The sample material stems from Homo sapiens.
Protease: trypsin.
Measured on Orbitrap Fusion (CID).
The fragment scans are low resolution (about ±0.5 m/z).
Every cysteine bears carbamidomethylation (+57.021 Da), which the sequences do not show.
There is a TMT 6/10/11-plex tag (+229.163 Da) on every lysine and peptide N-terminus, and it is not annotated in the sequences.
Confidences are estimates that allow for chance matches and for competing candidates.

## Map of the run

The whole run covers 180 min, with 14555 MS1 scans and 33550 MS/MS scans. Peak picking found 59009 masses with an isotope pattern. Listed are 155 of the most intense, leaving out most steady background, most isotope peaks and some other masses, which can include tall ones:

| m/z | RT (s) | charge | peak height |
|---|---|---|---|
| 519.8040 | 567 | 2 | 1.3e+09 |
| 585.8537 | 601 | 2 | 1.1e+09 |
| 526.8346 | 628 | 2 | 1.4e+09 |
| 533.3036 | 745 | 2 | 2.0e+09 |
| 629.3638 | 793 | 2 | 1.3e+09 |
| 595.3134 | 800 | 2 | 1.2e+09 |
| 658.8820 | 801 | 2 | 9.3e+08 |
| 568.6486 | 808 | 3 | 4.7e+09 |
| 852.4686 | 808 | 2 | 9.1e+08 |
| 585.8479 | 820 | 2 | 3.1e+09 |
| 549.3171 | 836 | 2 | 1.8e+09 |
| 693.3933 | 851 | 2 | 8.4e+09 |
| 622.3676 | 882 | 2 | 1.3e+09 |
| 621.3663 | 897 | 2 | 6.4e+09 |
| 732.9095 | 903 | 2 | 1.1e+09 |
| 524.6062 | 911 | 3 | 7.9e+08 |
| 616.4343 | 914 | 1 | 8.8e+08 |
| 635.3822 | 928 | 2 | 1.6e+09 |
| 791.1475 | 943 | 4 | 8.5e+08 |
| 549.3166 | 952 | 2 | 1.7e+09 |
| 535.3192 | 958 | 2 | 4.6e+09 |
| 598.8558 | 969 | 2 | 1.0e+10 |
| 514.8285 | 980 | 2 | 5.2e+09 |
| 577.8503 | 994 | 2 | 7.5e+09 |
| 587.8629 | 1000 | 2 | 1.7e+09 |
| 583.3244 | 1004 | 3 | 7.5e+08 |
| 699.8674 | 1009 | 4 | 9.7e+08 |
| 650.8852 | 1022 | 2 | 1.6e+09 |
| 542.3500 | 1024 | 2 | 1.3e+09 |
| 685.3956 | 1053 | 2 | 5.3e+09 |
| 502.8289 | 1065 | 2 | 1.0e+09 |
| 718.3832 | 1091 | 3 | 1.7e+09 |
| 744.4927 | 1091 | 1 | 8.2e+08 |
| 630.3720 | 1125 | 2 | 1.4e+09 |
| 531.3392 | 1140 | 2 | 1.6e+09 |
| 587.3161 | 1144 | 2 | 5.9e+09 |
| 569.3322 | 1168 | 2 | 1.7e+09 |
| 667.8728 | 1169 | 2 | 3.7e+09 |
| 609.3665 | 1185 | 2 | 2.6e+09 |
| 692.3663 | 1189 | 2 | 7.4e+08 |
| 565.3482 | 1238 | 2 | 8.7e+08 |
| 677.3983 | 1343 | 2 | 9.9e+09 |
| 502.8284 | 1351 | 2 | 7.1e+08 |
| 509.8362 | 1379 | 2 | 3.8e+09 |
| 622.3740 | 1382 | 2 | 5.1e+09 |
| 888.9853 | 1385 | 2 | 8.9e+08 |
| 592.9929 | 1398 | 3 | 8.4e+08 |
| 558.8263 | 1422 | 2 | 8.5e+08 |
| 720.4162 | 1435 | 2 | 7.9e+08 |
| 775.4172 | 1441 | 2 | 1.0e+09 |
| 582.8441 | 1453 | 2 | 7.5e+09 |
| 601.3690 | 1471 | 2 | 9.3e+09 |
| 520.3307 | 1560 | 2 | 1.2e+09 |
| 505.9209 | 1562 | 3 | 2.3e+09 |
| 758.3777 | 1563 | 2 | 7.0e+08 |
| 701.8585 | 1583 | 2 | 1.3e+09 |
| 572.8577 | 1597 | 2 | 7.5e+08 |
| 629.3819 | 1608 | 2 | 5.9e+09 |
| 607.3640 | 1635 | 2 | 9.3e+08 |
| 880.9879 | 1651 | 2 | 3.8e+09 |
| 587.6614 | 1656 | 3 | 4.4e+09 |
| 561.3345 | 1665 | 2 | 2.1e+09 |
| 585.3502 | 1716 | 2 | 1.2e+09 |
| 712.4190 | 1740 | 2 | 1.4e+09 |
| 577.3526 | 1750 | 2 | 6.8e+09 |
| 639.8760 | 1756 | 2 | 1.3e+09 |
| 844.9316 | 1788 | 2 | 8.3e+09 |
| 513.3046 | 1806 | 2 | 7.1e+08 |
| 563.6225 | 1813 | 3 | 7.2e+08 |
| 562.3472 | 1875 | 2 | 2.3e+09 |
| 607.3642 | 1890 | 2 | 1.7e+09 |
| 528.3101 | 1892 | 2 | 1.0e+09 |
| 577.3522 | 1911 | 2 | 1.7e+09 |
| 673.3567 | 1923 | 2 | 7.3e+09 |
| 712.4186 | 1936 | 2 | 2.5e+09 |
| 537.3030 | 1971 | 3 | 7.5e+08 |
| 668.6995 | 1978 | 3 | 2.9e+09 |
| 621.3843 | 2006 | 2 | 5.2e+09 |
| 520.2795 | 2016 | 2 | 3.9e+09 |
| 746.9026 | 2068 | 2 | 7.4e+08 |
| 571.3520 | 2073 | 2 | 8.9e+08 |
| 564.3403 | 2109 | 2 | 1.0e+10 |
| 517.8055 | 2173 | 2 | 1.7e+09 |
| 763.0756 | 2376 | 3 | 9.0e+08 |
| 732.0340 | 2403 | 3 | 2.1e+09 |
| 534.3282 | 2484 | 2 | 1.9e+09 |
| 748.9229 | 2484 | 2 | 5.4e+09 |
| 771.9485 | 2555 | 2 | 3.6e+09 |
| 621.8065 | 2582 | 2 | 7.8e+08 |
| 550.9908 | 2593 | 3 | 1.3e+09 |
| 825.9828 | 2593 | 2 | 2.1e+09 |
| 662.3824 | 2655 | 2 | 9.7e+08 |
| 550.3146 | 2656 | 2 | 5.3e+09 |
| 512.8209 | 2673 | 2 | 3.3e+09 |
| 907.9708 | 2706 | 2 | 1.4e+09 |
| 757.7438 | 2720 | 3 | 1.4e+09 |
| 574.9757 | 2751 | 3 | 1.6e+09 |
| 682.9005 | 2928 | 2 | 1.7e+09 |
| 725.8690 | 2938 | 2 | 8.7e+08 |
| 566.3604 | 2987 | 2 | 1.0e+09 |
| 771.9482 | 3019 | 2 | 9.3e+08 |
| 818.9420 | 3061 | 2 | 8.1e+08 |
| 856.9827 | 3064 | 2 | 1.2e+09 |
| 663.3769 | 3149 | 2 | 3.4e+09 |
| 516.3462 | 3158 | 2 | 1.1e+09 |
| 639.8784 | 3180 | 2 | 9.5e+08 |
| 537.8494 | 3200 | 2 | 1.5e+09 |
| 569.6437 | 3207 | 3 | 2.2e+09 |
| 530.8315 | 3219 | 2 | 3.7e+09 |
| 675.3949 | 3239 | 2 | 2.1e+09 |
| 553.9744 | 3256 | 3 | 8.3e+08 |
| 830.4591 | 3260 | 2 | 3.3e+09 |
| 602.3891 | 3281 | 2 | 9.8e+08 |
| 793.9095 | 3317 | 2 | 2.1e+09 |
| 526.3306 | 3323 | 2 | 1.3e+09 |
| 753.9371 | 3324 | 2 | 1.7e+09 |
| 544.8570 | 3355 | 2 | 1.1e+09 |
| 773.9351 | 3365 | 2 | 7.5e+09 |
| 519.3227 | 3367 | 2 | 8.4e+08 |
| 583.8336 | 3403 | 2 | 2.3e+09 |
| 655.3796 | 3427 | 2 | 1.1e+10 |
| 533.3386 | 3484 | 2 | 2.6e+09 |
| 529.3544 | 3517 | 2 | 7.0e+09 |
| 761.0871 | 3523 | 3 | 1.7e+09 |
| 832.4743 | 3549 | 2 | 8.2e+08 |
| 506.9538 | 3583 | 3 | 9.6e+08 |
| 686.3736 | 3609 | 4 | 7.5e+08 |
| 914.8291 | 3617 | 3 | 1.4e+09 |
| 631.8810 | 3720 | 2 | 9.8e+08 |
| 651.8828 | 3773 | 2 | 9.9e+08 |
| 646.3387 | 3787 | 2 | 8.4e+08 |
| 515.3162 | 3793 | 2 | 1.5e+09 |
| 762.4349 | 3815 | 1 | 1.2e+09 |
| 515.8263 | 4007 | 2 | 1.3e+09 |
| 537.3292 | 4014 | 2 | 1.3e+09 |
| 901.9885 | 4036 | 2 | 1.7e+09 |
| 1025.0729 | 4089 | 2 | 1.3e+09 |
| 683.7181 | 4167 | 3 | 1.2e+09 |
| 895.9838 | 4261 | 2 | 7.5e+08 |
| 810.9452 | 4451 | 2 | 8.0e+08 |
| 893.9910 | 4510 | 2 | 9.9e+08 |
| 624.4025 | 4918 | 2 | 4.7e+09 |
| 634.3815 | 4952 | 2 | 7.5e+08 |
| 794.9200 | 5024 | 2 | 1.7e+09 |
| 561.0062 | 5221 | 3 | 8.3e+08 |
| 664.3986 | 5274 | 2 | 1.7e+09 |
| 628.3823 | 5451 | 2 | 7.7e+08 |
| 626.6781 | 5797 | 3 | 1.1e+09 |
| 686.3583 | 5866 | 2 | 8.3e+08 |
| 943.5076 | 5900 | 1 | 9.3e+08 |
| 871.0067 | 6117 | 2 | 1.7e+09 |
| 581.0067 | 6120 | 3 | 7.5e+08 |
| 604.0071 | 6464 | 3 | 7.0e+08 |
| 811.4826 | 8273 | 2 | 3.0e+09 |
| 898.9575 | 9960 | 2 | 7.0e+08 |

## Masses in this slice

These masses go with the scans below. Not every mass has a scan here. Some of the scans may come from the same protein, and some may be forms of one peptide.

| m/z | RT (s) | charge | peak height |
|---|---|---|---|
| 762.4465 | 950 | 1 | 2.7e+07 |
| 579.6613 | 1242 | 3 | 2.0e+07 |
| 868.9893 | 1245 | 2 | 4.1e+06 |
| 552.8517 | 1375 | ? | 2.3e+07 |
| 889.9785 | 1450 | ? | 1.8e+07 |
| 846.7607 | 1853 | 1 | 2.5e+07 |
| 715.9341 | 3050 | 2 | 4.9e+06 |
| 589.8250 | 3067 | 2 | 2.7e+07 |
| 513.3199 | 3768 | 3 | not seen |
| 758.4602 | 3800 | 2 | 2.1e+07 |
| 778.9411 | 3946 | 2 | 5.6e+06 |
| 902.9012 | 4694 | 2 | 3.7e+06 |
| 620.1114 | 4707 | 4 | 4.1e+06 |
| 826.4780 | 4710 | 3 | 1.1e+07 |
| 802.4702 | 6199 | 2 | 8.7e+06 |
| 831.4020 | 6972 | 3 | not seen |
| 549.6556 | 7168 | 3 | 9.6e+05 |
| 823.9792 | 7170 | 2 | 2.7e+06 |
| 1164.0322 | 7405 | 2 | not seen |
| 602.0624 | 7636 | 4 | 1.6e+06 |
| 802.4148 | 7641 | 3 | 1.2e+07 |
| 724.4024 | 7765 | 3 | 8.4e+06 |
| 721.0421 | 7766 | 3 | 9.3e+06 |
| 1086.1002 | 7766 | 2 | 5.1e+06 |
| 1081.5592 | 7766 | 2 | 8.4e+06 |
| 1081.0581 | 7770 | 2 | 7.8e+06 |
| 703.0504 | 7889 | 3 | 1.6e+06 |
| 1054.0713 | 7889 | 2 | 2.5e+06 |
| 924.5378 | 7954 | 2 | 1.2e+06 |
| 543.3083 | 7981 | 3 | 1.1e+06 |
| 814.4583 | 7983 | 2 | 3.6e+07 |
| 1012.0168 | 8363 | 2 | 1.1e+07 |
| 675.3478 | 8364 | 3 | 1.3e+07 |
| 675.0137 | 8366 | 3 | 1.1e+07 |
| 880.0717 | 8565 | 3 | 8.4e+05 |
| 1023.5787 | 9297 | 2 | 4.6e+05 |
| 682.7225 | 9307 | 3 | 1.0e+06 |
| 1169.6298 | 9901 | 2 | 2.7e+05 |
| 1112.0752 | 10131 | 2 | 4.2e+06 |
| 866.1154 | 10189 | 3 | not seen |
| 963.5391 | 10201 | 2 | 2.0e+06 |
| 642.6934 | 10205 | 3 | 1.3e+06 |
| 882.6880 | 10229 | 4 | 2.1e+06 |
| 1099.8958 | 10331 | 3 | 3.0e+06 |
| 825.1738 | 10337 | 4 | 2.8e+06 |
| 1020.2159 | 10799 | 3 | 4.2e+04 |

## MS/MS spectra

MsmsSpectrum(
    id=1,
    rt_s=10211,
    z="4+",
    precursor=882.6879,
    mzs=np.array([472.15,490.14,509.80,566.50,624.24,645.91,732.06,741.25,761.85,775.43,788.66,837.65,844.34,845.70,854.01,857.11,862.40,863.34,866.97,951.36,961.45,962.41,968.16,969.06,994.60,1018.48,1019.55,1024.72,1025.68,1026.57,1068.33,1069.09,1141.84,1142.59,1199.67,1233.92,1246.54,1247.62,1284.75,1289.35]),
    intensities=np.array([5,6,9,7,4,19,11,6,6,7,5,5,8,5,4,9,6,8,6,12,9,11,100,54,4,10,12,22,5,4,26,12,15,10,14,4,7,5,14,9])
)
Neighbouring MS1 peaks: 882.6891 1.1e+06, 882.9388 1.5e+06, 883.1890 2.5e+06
Possible peptides:
1. PYGPMSVGLDFSLPGMEHVYGIPEHADNLR	good, 90%
Marked peaks: {"951.36": "y8", "968.16": "y17^2", "645.91": "y17^3", "1024.72": "y18^2", "1068.33": "y19^2", "1141.84": "y20^2", "962.41": "y26^3", "994.60": "y27^3", "490.14": "b2", "775.43": "b5", "862.40": "b6", "961.45": "b7", "1018.48": "b8", "509.80": "b8^2", "1289.35": "b22^2", "472.15": "b2-H2O", "844.34": "b6-H2O"}

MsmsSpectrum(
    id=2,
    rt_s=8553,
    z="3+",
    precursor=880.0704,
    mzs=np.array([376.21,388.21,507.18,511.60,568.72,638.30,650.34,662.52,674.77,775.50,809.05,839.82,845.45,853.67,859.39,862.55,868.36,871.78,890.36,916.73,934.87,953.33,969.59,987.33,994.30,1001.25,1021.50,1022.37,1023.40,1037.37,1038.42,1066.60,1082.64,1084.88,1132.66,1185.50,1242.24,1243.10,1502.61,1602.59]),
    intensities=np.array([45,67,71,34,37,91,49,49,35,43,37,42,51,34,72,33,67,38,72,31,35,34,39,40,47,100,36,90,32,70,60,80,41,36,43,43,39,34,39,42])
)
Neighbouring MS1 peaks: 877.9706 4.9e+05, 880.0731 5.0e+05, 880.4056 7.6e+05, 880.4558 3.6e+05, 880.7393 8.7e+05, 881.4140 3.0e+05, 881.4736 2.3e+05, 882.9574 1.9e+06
Possible peptides:
1. NQCFGGEYMGEVFDHMMK	firm, 99%
Marked peaks: {"376.21": "y1", "507.18": "y2", "638.30": "y3", "775.50": "y4", "388.21": "y4^2", "890.36": "y5", "1037.37": "y6", "568.72": "y7^2", "809.05": "y11^2", "1022.37": "b7", "1185.50": "b8", "1502.61": "b11", "1001.25": "b15^2", "1066.60": "b16^2", "1023.40": "b7 13C"}

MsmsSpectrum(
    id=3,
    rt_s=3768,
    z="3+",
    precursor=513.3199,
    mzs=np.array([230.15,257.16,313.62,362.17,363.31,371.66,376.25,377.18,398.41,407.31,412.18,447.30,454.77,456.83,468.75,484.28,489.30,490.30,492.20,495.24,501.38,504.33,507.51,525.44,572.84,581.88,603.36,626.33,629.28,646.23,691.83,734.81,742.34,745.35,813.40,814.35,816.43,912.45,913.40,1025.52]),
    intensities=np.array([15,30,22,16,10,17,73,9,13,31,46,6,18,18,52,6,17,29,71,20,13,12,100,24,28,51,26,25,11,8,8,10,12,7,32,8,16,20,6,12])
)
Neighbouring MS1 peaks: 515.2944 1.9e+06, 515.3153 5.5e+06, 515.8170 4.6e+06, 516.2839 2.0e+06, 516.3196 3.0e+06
Possible peptides:
1. EVNGIAVLHK	firm, 99%
Marked peaks: {"376.25": "y1", "257.16": "y2^2", "626.33": "y3", "313.62": "y3^2", "484.28": "y7^2", "629.28": "b4", "742.34": "b5", "371.66": "b5^2", "813.40": "b6", "407.31": "b6^2", "912.45": "b7", "456.83": "b7^2", "1025.52": "b8", "581.88": "b9^2", "495.24": "y2-H2O", "504.33": "b8-H2O^2", "572.84": "b9-H2O^2", "398.41": "b6-H2O^2 or y5^2", "507.51": "precursor-H2O^3", "377.18": "y1 13C", "814.35": "b6 13C", "913.40": "b7 13C"}

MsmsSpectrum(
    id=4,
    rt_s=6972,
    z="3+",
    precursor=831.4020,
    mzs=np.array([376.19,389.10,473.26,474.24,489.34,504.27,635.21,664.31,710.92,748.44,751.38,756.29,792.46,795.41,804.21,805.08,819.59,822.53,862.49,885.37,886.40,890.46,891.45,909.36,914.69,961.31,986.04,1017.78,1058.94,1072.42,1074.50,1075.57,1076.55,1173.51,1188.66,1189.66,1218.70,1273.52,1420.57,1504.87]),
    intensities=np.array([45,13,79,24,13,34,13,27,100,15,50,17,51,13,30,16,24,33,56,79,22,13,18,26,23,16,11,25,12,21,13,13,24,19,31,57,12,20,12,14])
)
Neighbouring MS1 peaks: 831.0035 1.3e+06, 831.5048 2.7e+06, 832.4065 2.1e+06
Possible peptides:
1. ADGPWEPYQFYSASCQK	firm, 99%
Marked peaks: {"376.19": "y1", "504.27": "y2", "664.31": "y3", "751.38": "y4", "822.53": "y5", "909.36": "y6", "1072.42": "y7", "804.21": "y11^2", "473.26": "b3", "756.29": "b5", "885.37": "b6", "1273.52": "b9", "1420.57": "b10", "710.92": "b10^2", "792.46": "b11^2", "914.69": "b14^2", "1058.94": "b16^2", "891.45": "y6-H2O", "795.41": "y11-H2O^2", "862.49": "b13-H2O^2", "986.04": "b15-H2O^2", "474.24": "b3 13C", "886.40": "b6 13C"}

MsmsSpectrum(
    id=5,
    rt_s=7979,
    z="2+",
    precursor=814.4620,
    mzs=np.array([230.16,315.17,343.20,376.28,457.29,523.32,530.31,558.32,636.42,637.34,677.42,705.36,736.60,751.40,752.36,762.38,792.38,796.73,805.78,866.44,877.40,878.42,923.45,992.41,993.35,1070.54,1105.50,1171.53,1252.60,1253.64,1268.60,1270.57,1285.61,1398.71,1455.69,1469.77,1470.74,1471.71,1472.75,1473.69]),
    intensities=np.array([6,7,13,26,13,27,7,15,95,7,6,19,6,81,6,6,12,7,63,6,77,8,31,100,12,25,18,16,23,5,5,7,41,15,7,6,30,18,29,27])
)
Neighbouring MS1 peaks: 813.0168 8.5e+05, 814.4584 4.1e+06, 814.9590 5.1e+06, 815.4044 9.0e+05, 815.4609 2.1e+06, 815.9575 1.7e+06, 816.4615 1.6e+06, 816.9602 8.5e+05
Possible peptides:
1. LNTFGDDIFK	firm, 99%
Marked peaks: {"376.28": "y1", "523.32": "y2", "636.42": "y3", "751.40": "y4", "866.44": "y5", "923.45": "y6", "1070.54": "y7", "1171.53": "y8", "1285.61": "y9", "343.20": "b1", "457.29": "b2", "558.32": "b3", "705.36": "b4", "762.38": "b5", "877.40": "b6", "992.41": "b7", "1105.50": "b8", "1252.60": "b9", "1268.60": "y9-NH3", "315.17": "a1", "530.31": "a3", "677.42": "a4", "805.78": "precursor-H2O^2", "637.34": "y3 13C", "752.36": "y4 13C", "878.42": "b6 13C", "993.35": "b7 13C", "1253.64": "b9 13C"}

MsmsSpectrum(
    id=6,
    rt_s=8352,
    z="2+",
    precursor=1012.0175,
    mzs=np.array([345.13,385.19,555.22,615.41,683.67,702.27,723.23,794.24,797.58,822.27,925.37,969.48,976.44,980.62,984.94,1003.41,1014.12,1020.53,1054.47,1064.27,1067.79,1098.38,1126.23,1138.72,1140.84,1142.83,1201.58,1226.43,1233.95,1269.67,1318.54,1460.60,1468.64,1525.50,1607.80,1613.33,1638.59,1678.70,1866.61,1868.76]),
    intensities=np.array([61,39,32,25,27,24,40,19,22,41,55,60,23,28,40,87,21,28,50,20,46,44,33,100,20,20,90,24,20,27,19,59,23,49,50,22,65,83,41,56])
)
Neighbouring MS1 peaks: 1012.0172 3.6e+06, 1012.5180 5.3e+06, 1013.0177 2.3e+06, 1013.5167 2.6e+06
Possible peptides:
1. DAFCVFEQNQGLPLR	firm, 99%
Marked peaks: {"385.19": "y3", "555.22": "y5", "925.37": "y8", "1054.47": "y9", "1201.58": "y10", "1460.60": "y12", "1607.80": "y13", "1678.70": "y14", "345.13": "b1", "723.23": "b4", "822.27": "b5", "969.48": "b6", "1098.38": "b7", "1226.43": "b8", "1468.64": "b10", "1525.50": "b11", "1638.59": "b12", "794.24": "a5"}

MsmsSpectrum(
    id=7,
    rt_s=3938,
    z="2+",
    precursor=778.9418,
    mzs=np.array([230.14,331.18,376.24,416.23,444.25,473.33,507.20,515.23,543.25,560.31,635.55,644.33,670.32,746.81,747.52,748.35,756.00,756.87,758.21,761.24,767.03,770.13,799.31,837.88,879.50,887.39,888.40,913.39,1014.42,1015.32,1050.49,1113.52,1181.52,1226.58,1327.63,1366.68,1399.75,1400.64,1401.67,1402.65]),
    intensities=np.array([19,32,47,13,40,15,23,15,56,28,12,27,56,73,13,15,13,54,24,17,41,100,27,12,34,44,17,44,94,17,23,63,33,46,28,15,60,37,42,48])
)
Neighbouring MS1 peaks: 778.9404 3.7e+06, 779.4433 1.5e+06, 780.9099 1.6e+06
Possible peptides:
1. TIVTNEYMK	fair, 80%
2. TVITNEYMK	speculative, 15%
Marked peaks, assuming the first: {"376.24": "y1", "507.20": "y2", "670.32": "y3", "799.31": "y4", "913.39": "y5", "1014.42": "y6", "1113.52": "y7", "1226.58": "y8", "331.18": "b1", "444.25": "b2", "543.25": "b3", "644.33": "b4", "887.39": "b6", "1050.49": "b7", "1181.52": "b8", "416.23": "a2", "515.23": "a3", "770.13": "precursor-H2O^2", "888.40": "b6 13C", "1015.32": "y6 13C"}

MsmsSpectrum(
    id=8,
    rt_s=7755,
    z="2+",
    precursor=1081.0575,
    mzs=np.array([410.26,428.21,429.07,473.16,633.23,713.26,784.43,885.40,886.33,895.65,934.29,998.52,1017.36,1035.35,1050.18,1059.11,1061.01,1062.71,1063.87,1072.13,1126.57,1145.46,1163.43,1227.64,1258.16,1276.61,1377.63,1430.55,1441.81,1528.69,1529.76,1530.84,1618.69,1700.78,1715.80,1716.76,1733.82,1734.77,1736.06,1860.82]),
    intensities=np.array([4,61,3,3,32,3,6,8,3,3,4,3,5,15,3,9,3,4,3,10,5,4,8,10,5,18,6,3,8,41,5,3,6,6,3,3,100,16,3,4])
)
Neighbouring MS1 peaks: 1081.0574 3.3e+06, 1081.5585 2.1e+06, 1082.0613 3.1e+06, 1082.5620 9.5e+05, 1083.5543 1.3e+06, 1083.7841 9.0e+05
Possible peptides:
1. ACGDSTLTQITAGLDPVGR	firm, 99%
Marked peaks: {"428.21": "y4", "713.26": "y7", "784.43": "y8", "885.40": "y9", "998.52": "y10", "1126.57": "y11", "1227.64": "y12", "1441.81": "y14", "1528.69": "y15", "1700.78": "y17", "1860.82": "y18", "633.23": "b4", "934.29": "b7", "1035.35": "b8", "1163.43": "b9", "1276.61": "b10", "1377.63": "b11", "1618.69": "b14", "1733.82": "b15", "410.26": "y4-H2O", "1017.36": "b8-H2O", "1145.46": "b9-H2O", "1430.55": "b12-H2O", "1715.80": "b15-H2O", "1716.76": "b15-NH3", "1072.13": "precursor-H2O^2", "429.07": "y4 13C", "886.33": "y9 13C", "1529.76": "y15 13C", "1734.77": "b15 13C"}

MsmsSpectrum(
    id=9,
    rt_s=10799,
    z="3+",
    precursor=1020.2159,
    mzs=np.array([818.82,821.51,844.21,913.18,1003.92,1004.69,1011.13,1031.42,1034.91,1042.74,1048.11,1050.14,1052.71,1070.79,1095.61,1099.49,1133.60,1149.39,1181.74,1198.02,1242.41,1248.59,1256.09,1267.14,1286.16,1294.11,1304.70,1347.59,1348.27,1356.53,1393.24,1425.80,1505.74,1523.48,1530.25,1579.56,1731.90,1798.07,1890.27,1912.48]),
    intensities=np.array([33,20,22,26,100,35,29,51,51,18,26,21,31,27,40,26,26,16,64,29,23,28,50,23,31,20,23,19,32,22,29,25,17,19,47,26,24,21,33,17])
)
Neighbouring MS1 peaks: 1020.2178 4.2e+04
Possible peptides: no peptide assigned

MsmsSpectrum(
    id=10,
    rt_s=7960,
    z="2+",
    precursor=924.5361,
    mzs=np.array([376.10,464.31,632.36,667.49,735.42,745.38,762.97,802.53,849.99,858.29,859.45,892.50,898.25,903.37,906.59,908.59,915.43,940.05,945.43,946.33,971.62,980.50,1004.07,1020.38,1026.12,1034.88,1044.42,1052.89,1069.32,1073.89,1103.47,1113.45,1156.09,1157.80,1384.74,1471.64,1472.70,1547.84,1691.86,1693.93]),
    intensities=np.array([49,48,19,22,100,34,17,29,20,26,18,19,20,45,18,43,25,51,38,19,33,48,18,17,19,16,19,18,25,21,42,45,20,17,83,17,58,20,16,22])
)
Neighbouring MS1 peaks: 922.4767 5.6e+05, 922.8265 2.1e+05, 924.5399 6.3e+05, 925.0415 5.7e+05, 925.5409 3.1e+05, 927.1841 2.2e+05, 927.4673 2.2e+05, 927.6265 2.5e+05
Possible peptides:
1. AYPAIGTPIPFDK	firm, 99%
Marked peaks: {"376.10": "y1", "735.42": "y4", "945.43": "y6", "1103.47": "y8", "1384.74": "y11", "1547.84": "y12", "464.31": "b2", "632.36": "b4", "745.38": "b5", "802.53": "b6", "903.37": "b7", "1113.45": "b9", "1472.70": "b12", "915.43": "precursor-H2O^2", "946.33": "y6 13C"}

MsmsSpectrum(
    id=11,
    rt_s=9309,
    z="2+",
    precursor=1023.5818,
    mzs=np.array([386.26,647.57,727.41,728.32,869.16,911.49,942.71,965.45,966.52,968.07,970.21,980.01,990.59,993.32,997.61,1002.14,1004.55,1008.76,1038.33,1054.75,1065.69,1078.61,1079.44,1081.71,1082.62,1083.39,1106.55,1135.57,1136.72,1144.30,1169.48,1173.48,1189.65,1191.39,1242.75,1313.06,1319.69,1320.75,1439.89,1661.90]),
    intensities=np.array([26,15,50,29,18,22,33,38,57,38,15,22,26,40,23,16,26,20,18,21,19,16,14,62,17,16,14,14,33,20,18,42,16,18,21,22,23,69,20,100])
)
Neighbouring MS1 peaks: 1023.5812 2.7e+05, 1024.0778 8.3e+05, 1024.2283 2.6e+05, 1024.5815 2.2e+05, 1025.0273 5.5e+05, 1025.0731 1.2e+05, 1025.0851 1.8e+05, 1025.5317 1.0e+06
Possible peptides:
1. GVPEDLAGLPEYLSK	good, 90%
Marked peaks: {"965.45": "y6", "1078.61": "y7", "1135.57": "y8", "1319.69": "y10", "386.26": "b2", "727.41": "b5", "911.49": "b7", "1081.71": "b9", "1189.65": "y9-NH3", "728.32": "b5 13C", "1082.62": "b9 13C"}

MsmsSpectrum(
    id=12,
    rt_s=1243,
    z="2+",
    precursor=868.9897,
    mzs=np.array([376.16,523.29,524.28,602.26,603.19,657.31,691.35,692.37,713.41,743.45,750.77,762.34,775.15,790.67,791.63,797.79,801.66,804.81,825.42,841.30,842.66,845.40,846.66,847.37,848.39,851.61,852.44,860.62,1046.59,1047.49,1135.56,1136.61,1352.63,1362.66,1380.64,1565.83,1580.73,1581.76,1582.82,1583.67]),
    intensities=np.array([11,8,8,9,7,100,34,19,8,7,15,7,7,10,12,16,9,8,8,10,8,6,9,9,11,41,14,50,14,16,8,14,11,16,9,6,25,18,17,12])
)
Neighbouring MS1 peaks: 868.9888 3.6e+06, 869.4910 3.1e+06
Possible peptides:
1. RSESQGTAPAFK	good, 90%
Marked peaks: {"376.16": "y1", "523.29": "y2", "691.35": "y4", "762.34": "y5", "1135.56": "y9", "602.26": "b3", "1046.59": "b8", "845.40": "y6-H2O", "692.37": "y4 13C"}

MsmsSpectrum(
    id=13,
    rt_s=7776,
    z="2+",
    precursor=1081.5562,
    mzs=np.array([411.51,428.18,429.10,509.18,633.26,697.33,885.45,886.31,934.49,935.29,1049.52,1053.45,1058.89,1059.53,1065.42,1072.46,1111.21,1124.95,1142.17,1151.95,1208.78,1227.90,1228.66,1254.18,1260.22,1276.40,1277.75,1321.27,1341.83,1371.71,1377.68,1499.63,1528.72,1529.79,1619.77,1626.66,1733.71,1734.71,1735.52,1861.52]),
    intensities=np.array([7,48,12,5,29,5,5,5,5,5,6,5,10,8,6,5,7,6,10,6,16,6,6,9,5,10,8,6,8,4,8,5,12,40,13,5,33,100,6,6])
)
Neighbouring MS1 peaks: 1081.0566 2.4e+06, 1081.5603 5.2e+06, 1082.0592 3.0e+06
Against scan 8, this peptide measures about 1.00 Da heavier. The peaks in common include scan 8's b4, b7, y4 and y9.
Possible peptides:
1. ACGDSTLTQ[Deamidated]ITAGLDPVGR	tentative, 55%
Marked peaks: {"428.18": "y4", "885.45": "y9", "1341.83": "y13", "1529.79": "y15", "633.26": "b4", "934.49": "b7", "1277.75": "b10", "1619.77": "b14", "1734.71": "b15", "1626.66": "y16-H2O", "1072.46": "precursor-H2O^2", "429.10": "y4 13C", "1735.52": "b15 13C"}

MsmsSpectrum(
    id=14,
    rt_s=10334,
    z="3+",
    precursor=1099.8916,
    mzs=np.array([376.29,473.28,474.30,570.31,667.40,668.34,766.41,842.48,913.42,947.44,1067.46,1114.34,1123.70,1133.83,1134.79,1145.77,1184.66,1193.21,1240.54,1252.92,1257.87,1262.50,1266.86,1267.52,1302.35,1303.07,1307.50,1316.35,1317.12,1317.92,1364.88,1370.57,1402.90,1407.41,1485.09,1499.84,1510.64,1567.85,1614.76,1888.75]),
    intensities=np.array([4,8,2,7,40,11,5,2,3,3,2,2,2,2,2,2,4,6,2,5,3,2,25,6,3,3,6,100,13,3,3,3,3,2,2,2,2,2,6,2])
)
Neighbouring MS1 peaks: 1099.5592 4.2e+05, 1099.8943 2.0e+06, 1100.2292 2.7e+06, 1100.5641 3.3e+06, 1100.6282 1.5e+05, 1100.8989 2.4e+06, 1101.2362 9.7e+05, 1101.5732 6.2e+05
Possible peptides:
1. TYPVQEYFLEDCIQMTHFVPPPK	firm, 99%
Marked peaks: {"376.29": "y1", "473.28": "y2", "570.31": "y3", "667.40": "y4", "766.41": "y5", "913.42": "y6", "1402.90": "y21^2", "947.44": "b6", "1370.57": "b9", "1614.76": "b11", "1193.21": "b17^2", "1266.86": "b18^2", "1316.35": "b19^2", "1364.88": "b20^2", "474.30": "y2 13C", "668.34": "y4 13C"}

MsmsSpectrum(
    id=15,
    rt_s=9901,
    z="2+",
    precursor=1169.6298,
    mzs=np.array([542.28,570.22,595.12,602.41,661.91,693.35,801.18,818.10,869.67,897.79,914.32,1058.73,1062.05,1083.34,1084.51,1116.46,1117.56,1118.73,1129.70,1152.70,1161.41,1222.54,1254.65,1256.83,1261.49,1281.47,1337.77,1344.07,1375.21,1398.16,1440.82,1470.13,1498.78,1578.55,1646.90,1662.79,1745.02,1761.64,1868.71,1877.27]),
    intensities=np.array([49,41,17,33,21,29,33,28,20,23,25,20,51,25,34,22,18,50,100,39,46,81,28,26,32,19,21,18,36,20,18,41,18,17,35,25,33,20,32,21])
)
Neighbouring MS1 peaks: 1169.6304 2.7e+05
Possible peptides:
1. LNLVNMNNIENYVDSK	good, 90%
Marked peaks: {"1083.34": "y7", "570.22": "b3", "914.32": "b6", "1498.78": "b11", "542.28": "a3", "1161.41": "precursor-NH3^2"}

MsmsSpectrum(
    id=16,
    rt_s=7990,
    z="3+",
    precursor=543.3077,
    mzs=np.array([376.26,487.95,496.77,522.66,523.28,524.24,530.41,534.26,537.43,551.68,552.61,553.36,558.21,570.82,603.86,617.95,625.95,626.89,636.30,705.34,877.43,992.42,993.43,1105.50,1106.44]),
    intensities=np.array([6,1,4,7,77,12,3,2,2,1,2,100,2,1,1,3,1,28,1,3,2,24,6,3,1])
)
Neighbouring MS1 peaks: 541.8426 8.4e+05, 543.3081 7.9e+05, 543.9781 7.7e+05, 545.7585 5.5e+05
Same neutral mass as scan 5, at another charge and at about the same time. Shared peaks include scan 5's b4, b6, b7, b8, y1 and y2.
Possible peptides:
1. LNTFGDDIFK	firm, 99%
Marked peaks: {"376.26": "y1", "523.28": "y2", "705.34": "b4", "877.43": "b6", "992.42": "b7", "496.77": "b7^2", "1105.50": "b8", "553.36": "b8^2", "626.89": "b9^2", "617.95": "b9-H2O^2", "530.41": "a3", "537.43": "precursor-H2O^3", "524.24": "y2 13C", "993.43": "b7 13C", "1106.44": "b8 13C"}

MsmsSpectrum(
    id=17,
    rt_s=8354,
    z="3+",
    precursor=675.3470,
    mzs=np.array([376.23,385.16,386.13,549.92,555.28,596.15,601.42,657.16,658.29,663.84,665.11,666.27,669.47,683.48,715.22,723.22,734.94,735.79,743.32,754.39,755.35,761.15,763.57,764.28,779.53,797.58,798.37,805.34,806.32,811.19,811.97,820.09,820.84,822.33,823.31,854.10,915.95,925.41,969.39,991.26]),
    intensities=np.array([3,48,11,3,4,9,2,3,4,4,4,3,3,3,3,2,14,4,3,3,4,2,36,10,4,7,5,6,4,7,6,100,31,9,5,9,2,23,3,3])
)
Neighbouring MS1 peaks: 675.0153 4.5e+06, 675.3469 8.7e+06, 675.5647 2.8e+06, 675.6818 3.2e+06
Possible peptides:
1. DAFCVFEQNQGLPLR picked at isotope +1	good, 90%
Marked peaks: {"385.16": "y3", "555.28": "y5", "683.48": "y6", "925.41": "y8", "601.42": "y10^2", "723.22": "b4", "822.33": "b5", "969.39": "b6", "734.94": "b10^2", "763.57": "b11^2", "820.09": "b12^2", "386.13": "y3 13C", "823.31": "b5 13C"}

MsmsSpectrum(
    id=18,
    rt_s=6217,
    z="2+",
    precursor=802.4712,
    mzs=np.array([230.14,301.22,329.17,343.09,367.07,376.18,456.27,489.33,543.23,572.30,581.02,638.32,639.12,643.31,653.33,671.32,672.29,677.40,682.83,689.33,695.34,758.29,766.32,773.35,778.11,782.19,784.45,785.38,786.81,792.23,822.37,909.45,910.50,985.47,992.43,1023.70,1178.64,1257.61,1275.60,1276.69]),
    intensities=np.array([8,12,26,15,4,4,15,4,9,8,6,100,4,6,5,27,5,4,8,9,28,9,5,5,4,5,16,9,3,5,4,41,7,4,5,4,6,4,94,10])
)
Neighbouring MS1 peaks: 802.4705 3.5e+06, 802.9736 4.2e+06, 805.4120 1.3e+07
Possible peptides:
1. VPPGDSPLPVQLR	good, 90%
Marked peaks: {"822.37": "y7", "909.45": "y8", "1178.64": "y11", "1275.60": "y12", "638.32": "y12^2", "329.17": "b1", "695.34": "b5", "992.43": "b8", "1257.61": "y12-H2O", "677.40": "b5-H2O", "301.22": "a1", "910.50": "y8 13C", "1276.69": "y12 13C"}

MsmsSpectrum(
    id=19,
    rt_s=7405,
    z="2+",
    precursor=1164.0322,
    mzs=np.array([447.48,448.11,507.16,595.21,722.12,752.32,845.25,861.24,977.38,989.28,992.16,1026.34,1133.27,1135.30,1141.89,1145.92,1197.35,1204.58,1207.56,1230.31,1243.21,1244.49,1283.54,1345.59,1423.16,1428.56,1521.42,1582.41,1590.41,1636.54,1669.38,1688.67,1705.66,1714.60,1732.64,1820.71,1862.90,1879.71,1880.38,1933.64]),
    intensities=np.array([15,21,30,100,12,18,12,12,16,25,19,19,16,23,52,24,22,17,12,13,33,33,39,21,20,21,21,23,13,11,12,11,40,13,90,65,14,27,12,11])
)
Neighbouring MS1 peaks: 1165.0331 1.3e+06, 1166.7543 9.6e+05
Possible peptides:
1. AFFPNGYAFTTGSDDATCR	firm, 99%
Marked peaks: {"507.16": "y4", "1230.31": "y11", "1521.42": "y14", "1732.64": "y16", "1879.71": "y17", "448.11": "b2", "595.21": "b3", "1026.34": "b7", "1244.49": "b9", "1345.59": "b10", "1705.66": "b14", "1820.71": "b15", "752.32": "y14-H2O^2", "1714.60": "y16-H2O", "845.25": "b6-H2O", "1428.56": "b11-H2O", "1688.67": "b14-NH3"}

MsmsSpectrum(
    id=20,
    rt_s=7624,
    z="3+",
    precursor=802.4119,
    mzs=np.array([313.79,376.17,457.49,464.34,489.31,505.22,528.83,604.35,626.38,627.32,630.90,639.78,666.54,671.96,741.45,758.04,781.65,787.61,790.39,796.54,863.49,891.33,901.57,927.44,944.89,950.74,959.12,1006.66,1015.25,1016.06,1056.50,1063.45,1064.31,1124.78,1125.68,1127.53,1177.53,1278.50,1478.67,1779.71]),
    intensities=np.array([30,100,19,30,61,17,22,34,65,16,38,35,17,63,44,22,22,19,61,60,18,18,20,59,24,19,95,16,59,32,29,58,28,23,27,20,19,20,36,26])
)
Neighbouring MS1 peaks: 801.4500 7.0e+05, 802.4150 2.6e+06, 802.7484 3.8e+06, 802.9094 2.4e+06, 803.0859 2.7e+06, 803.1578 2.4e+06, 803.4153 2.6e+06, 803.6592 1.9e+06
Possible peptides:
1. FGAVWTGDNTAEWDHLK	firm, 99%
Marked peaks: {"376.17": "y1", "489.31": "y2", "626.38": "y3", "313.79": "y3^2", "741.45": "y4", "927.44": "y5", "464.34": "y5^2", "1056.50": "y6", "528.83": "y6^2", "1127.53": "y7", "671.96": "y9^2", "758.04": "y11^2", "901.57": "y13^2", "505.22": "b3", "604.35": "b4", "790.39": "b5", "891.33": "b6", "1063.45": "b8", "1177.53": "b9", "1278.50": "b10", "639.78": "b10^2", "1478.67": "b12", "1779.71": "b14", "959.12": "b15^2", "630.90": "b10-H2O^2", "666.54": "b11-H2O^2", "863.49": "a6", "1006.66": "b16-H2O^2 or y16-NH3^2", "1015.25": "y16^2 or b16^2", "796.54": "precursor-H2O^3", "627.32": "y3 13C", "1064.31": "b8 13C"}

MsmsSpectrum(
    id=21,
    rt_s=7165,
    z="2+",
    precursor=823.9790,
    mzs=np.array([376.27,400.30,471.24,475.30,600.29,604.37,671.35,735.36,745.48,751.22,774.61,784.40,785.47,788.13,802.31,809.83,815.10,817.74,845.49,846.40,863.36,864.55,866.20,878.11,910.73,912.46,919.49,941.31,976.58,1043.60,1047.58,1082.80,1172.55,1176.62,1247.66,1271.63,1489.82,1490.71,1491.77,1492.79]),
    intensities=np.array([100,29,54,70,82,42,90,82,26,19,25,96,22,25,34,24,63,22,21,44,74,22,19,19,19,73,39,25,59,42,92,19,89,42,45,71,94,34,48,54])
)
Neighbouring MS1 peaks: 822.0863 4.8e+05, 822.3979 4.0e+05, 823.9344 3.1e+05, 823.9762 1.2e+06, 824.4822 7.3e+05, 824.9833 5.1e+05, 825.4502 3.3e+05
Possible peptides:
1. GLAEALQMEVK	firm, 99%
Marked peaks: {"376.27": "y1", "475.30": "y2", "604.37": "y3", "735.36": "y4", "863.36": "y5", "976.58": "y6", "1047.58": "y7", "1176.62": "y8", "1247.66": "y9", "400.30": "b2", "471.24": "b3", "600.29": "b4", "671.35": "b5", "784.40": "b6", "912.46": "b7", "1043.60": "b8", "1172.55": "b9", "1271.63": "b10", "845.49": "y5-H2O", "815.10": "precursor-H2O^2", "785.47": "b6 13C", "864.55": "y5 13C"}

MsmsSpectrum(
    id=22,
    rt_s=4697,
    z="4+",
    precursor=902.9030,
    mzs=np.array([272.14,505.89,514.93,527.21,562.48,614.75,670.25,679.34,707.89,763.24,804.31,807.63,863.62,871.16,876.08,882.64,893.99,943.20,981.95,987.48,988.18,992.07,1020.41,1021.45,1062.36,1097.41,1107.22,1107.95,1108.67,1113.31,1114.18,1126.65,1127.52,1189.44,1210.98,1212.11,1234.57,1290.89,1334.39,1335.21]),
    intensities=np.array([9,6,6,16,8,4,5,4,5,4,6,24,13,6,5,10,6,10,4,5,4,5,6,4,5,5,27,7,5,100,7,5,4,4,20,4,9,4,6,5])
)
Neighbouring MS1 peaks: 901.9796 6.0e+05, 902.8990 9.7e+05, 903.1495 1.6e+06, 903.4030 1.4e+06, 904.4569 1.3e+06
Possible peptides:
1. CLPGFHSLSEGGCRPCTCNPAGSLDTCDPR picked at isotope +1	good, 85%
2. CLPGFHSLSEGGCRPCTCN[Deamidated]PAGSLDTCDPR	speculative, 10%
Marked peaks, assuming the first: {"272.14": "y2", "763.24": "y6", "1020.41": "y9", "1097.41": "y19^2", "804.31": "b5", "514.93": "b7^2", "614.75": "b9^2", "679.34": "b10^2", "707.89": "b11^2", "943.20": "b15^2", "1210.98": "b19^2", "863.62": "b21^3", "882.64": "b22^3", "1113.31": "b28^3", "807.63": "b19^3 or b13-H2O^2", "1107.22": "b28-NH3^3 or b28-H2O^3", "1021.45": "y9 13C"}

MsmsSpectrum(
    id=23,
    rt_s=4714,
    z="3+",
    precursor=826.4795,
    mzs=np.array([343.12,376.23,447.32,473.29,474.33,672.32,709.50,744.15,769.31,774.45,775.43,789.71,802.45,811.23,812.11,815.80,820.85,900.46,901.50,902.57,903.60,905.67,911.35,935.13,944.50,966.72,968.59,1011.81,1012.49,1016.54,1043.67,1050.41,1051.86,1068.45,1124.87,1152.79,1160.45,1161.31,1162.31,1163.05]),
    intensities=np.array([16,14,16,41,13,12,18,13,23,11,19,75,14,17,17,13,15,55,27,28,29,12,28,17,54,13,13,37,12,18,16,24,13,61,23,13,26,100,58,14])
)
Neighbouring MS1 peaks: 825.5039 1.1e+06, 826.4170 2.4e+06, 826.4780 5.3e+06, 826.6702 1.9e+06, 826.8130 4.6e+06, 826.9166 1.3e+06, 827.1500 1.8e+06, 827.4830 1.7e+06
Possible peptides:
1. LISETTSVCKPEQVAK	firm, 99%
Marked peaks: {"376.23": "y1", "447.32": "y2", "900.46": "y6", "709.50": "y8^2", "473.29": "y8^3", "802.45": "y10^2", "903.60": "y12^2", "1011.81": "y14^2", "1068.45": "y15^2", "343.12": "b1", "672.32": "b4", "789.71": "b10^2", "902.57": "b12^2", "966.72": "b13^2", "1016.54": "b14^2", "1051.86": "b15^2", "901.50": "y6 13C"}

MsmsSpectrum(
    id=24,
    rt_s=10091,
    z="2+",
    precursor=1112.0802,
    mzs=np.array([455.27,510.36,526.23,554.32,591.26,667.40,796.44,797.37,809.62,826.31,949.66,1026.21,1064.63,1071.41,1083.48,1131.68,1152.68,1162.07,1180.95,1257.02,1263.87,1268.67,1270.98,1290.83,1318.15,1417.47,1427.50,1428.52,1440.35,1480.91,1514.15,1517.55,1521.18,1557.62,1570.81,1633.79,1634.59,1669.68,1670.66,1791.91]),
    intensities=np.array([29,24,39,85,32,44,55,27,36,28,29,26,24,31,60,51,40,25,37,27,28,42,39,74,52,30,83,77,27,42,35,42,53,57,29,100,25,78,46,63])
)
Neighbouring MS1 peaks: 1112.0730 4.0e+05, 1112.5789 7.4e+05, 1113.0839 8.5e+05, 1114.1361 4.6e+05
Possible peptides:
1. GPAVIECWFVEDASGK	tentative, 60%
Marked peaks: {"591.26": "y4", "1427.50": "y10", "1669.68": "y12", "455.27": "b3", "554.32": "b4", "667.40": "b5", "796.44": "b6", "1517.55": "b11", "1064.63": "y8-NH3", "826.31": "y12-H2O^2", "526.23": "a4", "797.37": "b6 13C", "1428.52": "y10 13C", "1670.66": "y12 13C"}

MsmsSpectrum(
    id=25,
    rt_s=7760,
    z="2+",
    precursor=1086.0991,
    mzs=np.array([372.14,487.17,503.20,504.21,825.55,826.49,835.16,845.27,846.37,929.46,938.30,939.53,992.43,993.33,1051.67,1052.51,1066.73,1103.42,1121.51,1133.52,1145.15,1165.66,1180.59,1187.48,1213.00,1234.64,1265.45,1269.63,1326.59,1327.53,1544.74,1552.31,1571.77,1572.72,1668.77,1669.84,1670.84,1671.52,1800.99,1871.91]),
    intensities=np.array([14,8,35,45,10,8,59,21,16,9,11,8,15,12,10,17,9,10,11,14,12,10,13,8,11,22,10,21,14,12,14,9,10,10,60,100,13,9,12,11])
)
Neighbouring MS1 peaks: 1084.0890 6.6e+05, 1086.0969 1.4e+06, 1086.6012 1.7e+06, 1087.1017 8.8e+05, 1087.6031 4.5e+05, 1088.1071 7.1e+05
Possible peptides:
1. AAMPPQIIQFPEDQK	firm, 99%
Marked peaks: {"504.21": "y2", "845.27": "y5", "992.43": "y6", "1571.77": "y11", "1668.77": "y12", "835.16": "y12^2", "372.14": "b2", "503.20": "b3", "938.30": "b7", "1326.59": "b10", "487.17": "y2-NH3", "1103.42": "y7-NH3", "993.33": "y6 13C", "1327.53": "b10 13C", "1572.72": "y11 13C"}

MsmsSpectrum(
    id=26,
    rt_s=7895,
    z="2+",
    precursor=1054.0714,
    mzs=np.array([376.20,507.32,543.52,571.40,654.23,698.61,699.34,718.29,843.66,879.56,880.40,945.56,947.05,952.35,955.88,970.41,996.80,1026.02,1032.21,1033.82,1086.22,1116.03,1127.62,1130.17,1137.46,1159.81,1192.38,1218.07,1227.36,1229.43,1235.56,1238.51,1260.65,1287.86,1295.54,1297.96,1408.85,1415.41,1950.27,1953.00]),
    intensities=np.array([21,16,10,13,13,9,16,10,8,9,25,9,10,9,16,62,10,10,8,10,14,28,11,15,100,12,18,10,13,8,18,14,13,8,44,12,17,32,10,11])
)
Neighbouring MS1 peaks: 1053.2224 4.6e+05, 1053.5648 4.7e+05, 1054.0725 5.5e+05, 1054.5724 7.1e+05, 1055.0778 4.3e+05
Possible peptides:
1. VIEQLGTPCPEFMK	firm, 99%
Marked peaks: {"376.20": "y1", "507.32": "y2", "654.23": "y3", "880.40": "y5", "1137.46": "y7", "1238.51": "y8", "1295.54": "y9", "1408.85": "y10", "571.40": "b3", "699.34": "b4", "970.41": "b7", "1227.36": "b9", "952.35": "b7-H2O", "543.52": "a3"}

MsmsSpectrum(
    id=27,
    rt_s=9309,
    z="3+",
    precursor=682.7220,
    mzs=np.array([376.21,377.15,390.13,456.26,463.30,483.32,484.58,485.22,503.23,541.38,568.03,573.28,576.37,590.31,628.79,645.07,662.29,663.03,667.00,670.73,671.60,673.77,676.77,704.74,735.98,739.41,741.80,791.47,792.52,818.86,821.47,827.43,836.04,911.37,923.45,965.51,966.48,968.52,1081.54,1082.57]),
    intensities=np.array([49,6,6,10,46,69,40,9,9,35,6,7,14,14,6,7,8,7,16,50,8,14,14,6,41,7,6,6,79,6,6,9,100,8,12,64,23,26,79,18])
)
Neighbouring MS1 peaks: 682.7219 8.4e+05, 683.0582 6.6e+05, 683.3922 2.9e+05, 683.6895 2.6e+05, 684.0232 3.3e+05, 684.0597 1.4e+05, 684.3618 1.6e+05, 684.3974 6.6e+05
Same neutral mass as scan 11, at another charge and at about the same time. The peaks in common include scan 11's b7, b9 and y6.
Possible peptides:
1. GVPEDLAGLPEYLSK	firm, 99%
Marked peaks: {"376.21": "y1", "463.30": "y2", "576.37": "y3", "739.41": "y4", "965.51": "y6", "483.32": "b3", "911.37": "b7", "456.26": "b7^2", "968.52": "b8", "484.58": "b8^2", "1081.54": "b9", "541.38": "b9^2", "590.31": "b10^2", "735.98": "b12^2", "792.52": "b13^2", "836.04": "b14^2", "827.43": "b14-H2O^2 or b14-NH3^2", "676.77": "precursor-H2O^3", "377.15": "y1 13C", "966.48": "y6 13C", "1082.57": "b9 13C"}

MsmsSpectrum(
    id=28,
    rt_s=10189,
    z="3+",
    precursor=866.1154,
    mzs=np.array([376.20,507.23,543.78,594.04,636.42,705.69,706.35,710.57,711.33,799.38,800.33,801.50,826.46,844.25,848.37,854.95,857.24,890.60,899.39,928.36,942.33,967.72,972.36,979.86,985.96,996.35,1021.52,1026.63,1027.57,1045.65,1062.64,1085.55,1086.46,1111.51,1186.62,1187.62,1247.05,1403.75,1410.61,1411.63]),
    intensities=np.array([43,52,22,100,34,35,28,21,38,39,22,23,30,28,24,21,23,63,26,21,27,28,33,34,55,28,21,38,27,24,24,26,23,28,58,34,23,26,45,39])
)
Possible peptides:
1. WDEALQLTPNDATLYEMK	good, 90%
Marked peaks: {"376.20": "y1", "507.23": "y2", "636.42": "y3", "799.38": "y4", "1410.61": "y10", "705.69": "y10^2", "844.25": "b5", "972.36": "b6", "1085.55": "b7", "1186.62": "b8", "899.39": "b14^2", "1045.65": "b16^2", "1111.51": "b17^2", "890.60": "b14-H2O^2", "800.33": "y4 13C", "1086.46": "b7 13C", "1187.62": "b8 13C", "1411.63": "y10 13C"}

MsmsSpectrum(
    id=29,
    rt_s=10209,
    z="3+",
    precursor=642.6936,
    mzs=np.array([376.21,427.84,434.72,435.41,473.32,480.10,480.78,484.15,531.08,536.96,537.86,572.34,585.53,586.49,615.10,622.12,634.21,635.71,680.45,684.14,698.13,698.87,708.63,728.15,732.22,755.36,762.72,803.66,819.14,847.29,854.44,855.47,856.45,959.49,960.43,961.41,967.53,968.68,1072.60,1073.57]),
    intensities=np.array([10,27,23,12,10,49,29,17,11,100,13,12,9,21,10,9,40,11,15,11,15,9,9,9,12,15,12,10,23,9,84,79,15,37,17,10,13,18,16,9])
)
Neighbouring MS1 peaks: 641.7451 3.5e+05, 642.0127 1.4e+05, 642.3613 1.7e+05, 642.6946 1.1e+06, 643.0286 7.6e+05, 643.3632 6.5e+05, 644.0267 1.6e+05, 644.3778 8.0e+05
Possible peptides:
1. DGVNACILPLLQIDR	good, 90%
Marked peaks: {"531.08": "y4", "854.44": "y7", "427.84": "y7^2", "967.53": "y8", "959.49": "b7", "480.10": "b7^2", "1072.60": "b8", "536.96": "b8^2", "585.53": "b9^2", "698.87": "b11^2", "819.14": "b13^2", "473.32": "a3", "762.72": "b12^2 or y13^2", "960.43": "b7 13C", "1073.57": "b8 13C"}

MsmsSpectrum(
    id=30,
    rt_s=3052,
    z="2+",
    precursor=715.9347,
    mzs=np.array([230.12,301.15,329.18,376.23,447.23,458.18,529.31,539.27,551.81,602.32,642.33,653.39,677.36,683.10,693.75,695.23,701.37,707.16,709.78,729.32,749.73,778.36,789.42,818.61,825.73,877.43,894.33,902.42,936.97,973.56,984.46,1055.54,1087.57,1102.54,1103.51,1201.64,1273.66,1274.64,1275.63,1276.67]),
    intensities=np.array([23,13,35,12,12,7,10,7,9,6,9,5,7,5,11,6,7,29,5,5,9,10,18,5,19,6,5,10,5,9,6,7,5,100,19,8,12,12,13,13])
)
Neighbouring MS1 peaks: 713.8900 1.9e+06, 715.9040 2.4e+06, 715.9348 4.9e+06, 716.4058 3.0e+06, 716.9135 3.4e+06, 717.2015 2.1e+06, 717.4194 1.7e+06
Possible peptides:
1. VPQVTTEAK	firm, 99%
Marked peaks: {"376.23": "y1", "447.23": "y2", "677.36": "y4", "778.36": "y5", "877.43": "y6", "1102.54": "y8", "551.81": "y8^2", "329.18": "b1", "653.39": "b4", "984.46": "b7", "1055.54": "b8", "301.15": "a1", "707.16": "precursor-H2O^2", "1103.51": "y8 13C"}

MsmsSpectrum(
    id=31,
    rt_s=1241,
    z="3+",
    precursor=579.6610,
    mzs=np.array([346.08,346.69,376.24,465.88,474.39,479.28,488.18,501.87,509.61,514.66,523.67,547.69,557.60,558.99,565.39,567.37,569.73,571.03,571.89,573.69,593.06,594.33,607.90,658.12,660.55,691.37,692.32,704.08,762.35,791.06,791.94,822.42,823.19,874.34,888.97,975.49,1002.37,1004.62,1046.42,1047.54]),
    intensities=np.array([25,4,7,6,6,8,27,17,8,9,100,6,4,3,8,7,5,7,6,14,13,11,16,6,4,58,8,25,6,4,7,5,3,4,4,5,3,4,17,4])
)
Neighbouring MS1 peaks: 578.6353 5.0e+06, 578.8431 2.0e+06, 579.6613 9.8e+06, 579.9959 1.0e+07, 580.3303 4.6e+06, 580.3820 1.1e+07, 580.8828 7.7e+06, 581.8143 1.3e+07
The same neutral mass as scan 12, at another charge and at about the same time. Recurring here: scan 12's b8, y1, y4 and y5.
Possible peptides:
1. RSESQGTAPAFK	firm, 99%
Marked peaks: {"376.24": "y1", "594.33": "y3", "691.37": "y4", "346.08": "y4^2", "762.35": "y5", "874.34": "b6", "975.49": "b7", "488.18": "b7^2", "1046.42": "b8", "523.67": "b8^2", "607.90": "b10^2", "479.28": "b7-H2O^2", "514.66": "b8-H2O^2", "573.69": "precursor-H2O^3", "692.32": "y4 13C", "1047.54": "b8 13C"}

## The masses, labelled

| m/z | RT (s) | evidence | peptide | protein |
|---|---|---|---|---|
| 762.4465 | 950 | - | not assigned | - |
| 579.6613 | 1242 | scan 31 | RSESQGTAPAFK | MYLK |
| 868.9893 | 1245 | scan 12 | RSESQGTAPAFK | MYLK |
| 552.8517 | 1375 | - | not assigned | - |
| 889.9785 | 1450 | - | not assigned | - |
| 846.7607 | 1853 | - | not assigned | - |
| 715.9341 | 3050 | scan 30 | VPQVTTEAK | CEND1 |
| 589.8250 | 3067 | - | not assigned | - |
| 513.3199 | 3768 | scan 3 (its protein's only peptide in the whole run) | EVNGIAVLHK | MPP3 (rests on one peptide) |
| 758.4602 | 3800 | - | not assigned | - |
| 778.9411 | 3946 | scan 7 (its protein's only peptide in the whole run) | TIVTNEYMK (uncertain) | PITPNB, if the peptide is right (rests on one peptide) |
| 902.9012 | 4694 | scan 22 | CLPGFHSLSEGGCRPCTCNPAGSLDTCDPR picked at isotope +1 | LAMC3 |
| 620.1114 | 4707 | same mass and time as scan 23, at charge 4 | LISETTSVCKPEQVAK | KDSR |
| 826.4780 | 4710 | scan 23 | LISETTSVCKPEQVAK | KDSR |
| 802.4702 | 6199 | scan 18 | VPPGDSPLPVQLR | LAMC3 |
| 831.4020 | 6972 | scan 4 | ADGPWEPYQFYSASCQK | LAMC3 |
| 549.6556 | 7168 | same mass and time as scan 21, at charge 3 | GLAEALQMEVK | KDSR |
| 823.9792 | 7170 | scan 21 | GLAEALQMEVK | KDSR |
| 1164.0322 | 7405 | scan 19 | AFFPNGYAFTTGSDDATCR | GNB2 |
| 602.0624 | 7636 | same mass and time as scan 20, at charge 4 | FGAVWTGDNTAEWDHLK | GANAB |
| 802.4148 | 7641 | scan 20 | FGAVWTGDNTAEWDHLK | GANAB |
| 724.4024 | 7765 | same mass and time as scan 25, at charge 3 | AAMPPQIIQFPEDQK | MYLK |
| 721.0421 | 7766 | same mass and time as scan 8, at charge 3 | ACGDSTLTQITAGLDPVGR | GNB2 |
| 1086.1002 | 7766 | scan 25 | AAMPPQIIQFPEDQK | MYLK |
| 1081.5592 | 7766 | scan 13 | ACGDSTLTQ[Deamidated]ITAGLDPVGR (uncertain) | GNB2, if the peptide is right |
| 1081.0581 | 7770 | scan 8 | ACGDSTLTQITAGLDPVGR | GNB2 |
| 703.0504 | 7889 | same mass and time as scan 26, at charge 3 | VIEQLGTPCPEFMK | MAPK8 (or a close relative) |
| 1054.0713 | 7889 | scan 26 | VIEQLGTPCPEFMK | MAPK8 (or a close relative) |
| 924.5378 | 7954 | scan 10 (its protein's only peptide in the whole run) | AYPAIGTPIPFDK | COL10A1 (rests on one peptide) |
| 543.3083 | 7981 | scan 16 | LNTFGDDIFK | LAMC3 |
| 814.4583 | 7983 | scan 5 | LNTFGDDIFK | LAMC3 |
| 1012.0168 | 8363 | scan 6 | DAFCVFEQNQGLPLR | AOC3 |
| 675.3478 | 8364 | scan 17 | DAFCVFEQNQGLPLR picked at isotope +1 | AOC3 |
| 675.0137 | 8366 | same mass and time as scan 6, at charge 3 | DAFCVFEQNQGLPLR | AOC3 |
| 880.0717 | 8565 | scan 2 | NQCFGGEYMGEVFDHMMK | USP9X (or a close relative) |
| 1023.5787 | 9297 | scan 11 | GVPEDLAGLPEYLSK | TRPV2 |
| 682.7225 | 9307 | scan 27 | GVPEDLAGLPEYLSK | TRPV2 |
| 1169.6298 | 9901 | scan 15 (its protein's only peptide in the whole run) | LNLVNMNNIENYVDSK | FGL2 (rests on one peptide) |
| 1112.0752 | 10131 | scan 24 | GPAVIECWFVEDASGK (uncertain) | TAPBP, if the peptide is right |
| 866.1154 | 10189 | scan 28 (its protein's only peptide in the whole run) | WDEALQLTPNDATLYEMK | TTC33 (rests on one peptide) |
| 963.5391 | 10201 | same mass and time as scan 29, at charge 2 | DGVNACILPLLQIDR | TRPV2 |
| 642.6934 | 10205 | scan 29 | DGVNACILPLLQIDR | TRPV2 |
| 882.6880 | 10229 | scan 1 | PYGPMSVGLDFSLPGMEHVYGIPEHADNLR | GANAB |
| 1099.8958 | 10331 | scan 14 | TYPVQEYFLEDCIQMTHFVPPPK | DHX9 |
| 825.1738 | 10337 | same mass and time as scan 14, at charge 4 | TYPVQEYFLEDCIQMTHFVPPPK | DHX9 |
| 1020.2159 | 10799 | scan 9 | not assigned | - |

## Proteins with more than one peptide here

- Scans 1 and 20: 2 peptides of Neutral alpha-glucosidase AB (GANAB, Q14697). These scans cover residues 238-267 and 611-627 of its 944 residues.
- Scans 4, 5, 16, 18 and 22: 4 peptides of Laminin subunit gamma-3 (LAMC3, Q9Y6N6). These scans cover residues 153-169, 241-250, 415-444 and 564-576 of its 1575 residues.
- Scans 8 and 19: 2 peptides of Guanine nucleotide-binding protein G(I)/G(S)/G(T) subunit beta-2 (GNB2, P62879). These scans cover residues 24-42 and 233-251 of its 340 residues. Scan 13 may belong here too.
- Scans 11, 27 and 29: 2 peptides of Transient receptor potential cation channel subfamily V member 2 (TRPV2, Q9Y5S1). These scans cover residues 86-100 and 129-143 of its 764 residues.
- Scans 12, 25 and 31: 2 peptides of Myosin light chain kinase, smooth muscle (MYLK, Q15746). These scans cover residues 1090-1101 and 1234-1248 of its 1914 residues.
- Scans 21 and 23: 2 peptides of 3-ketodihydrosphingosine reductase (KDSR, Q06136). These scans cover residues 195-205 and 237-252 of its 332 residues.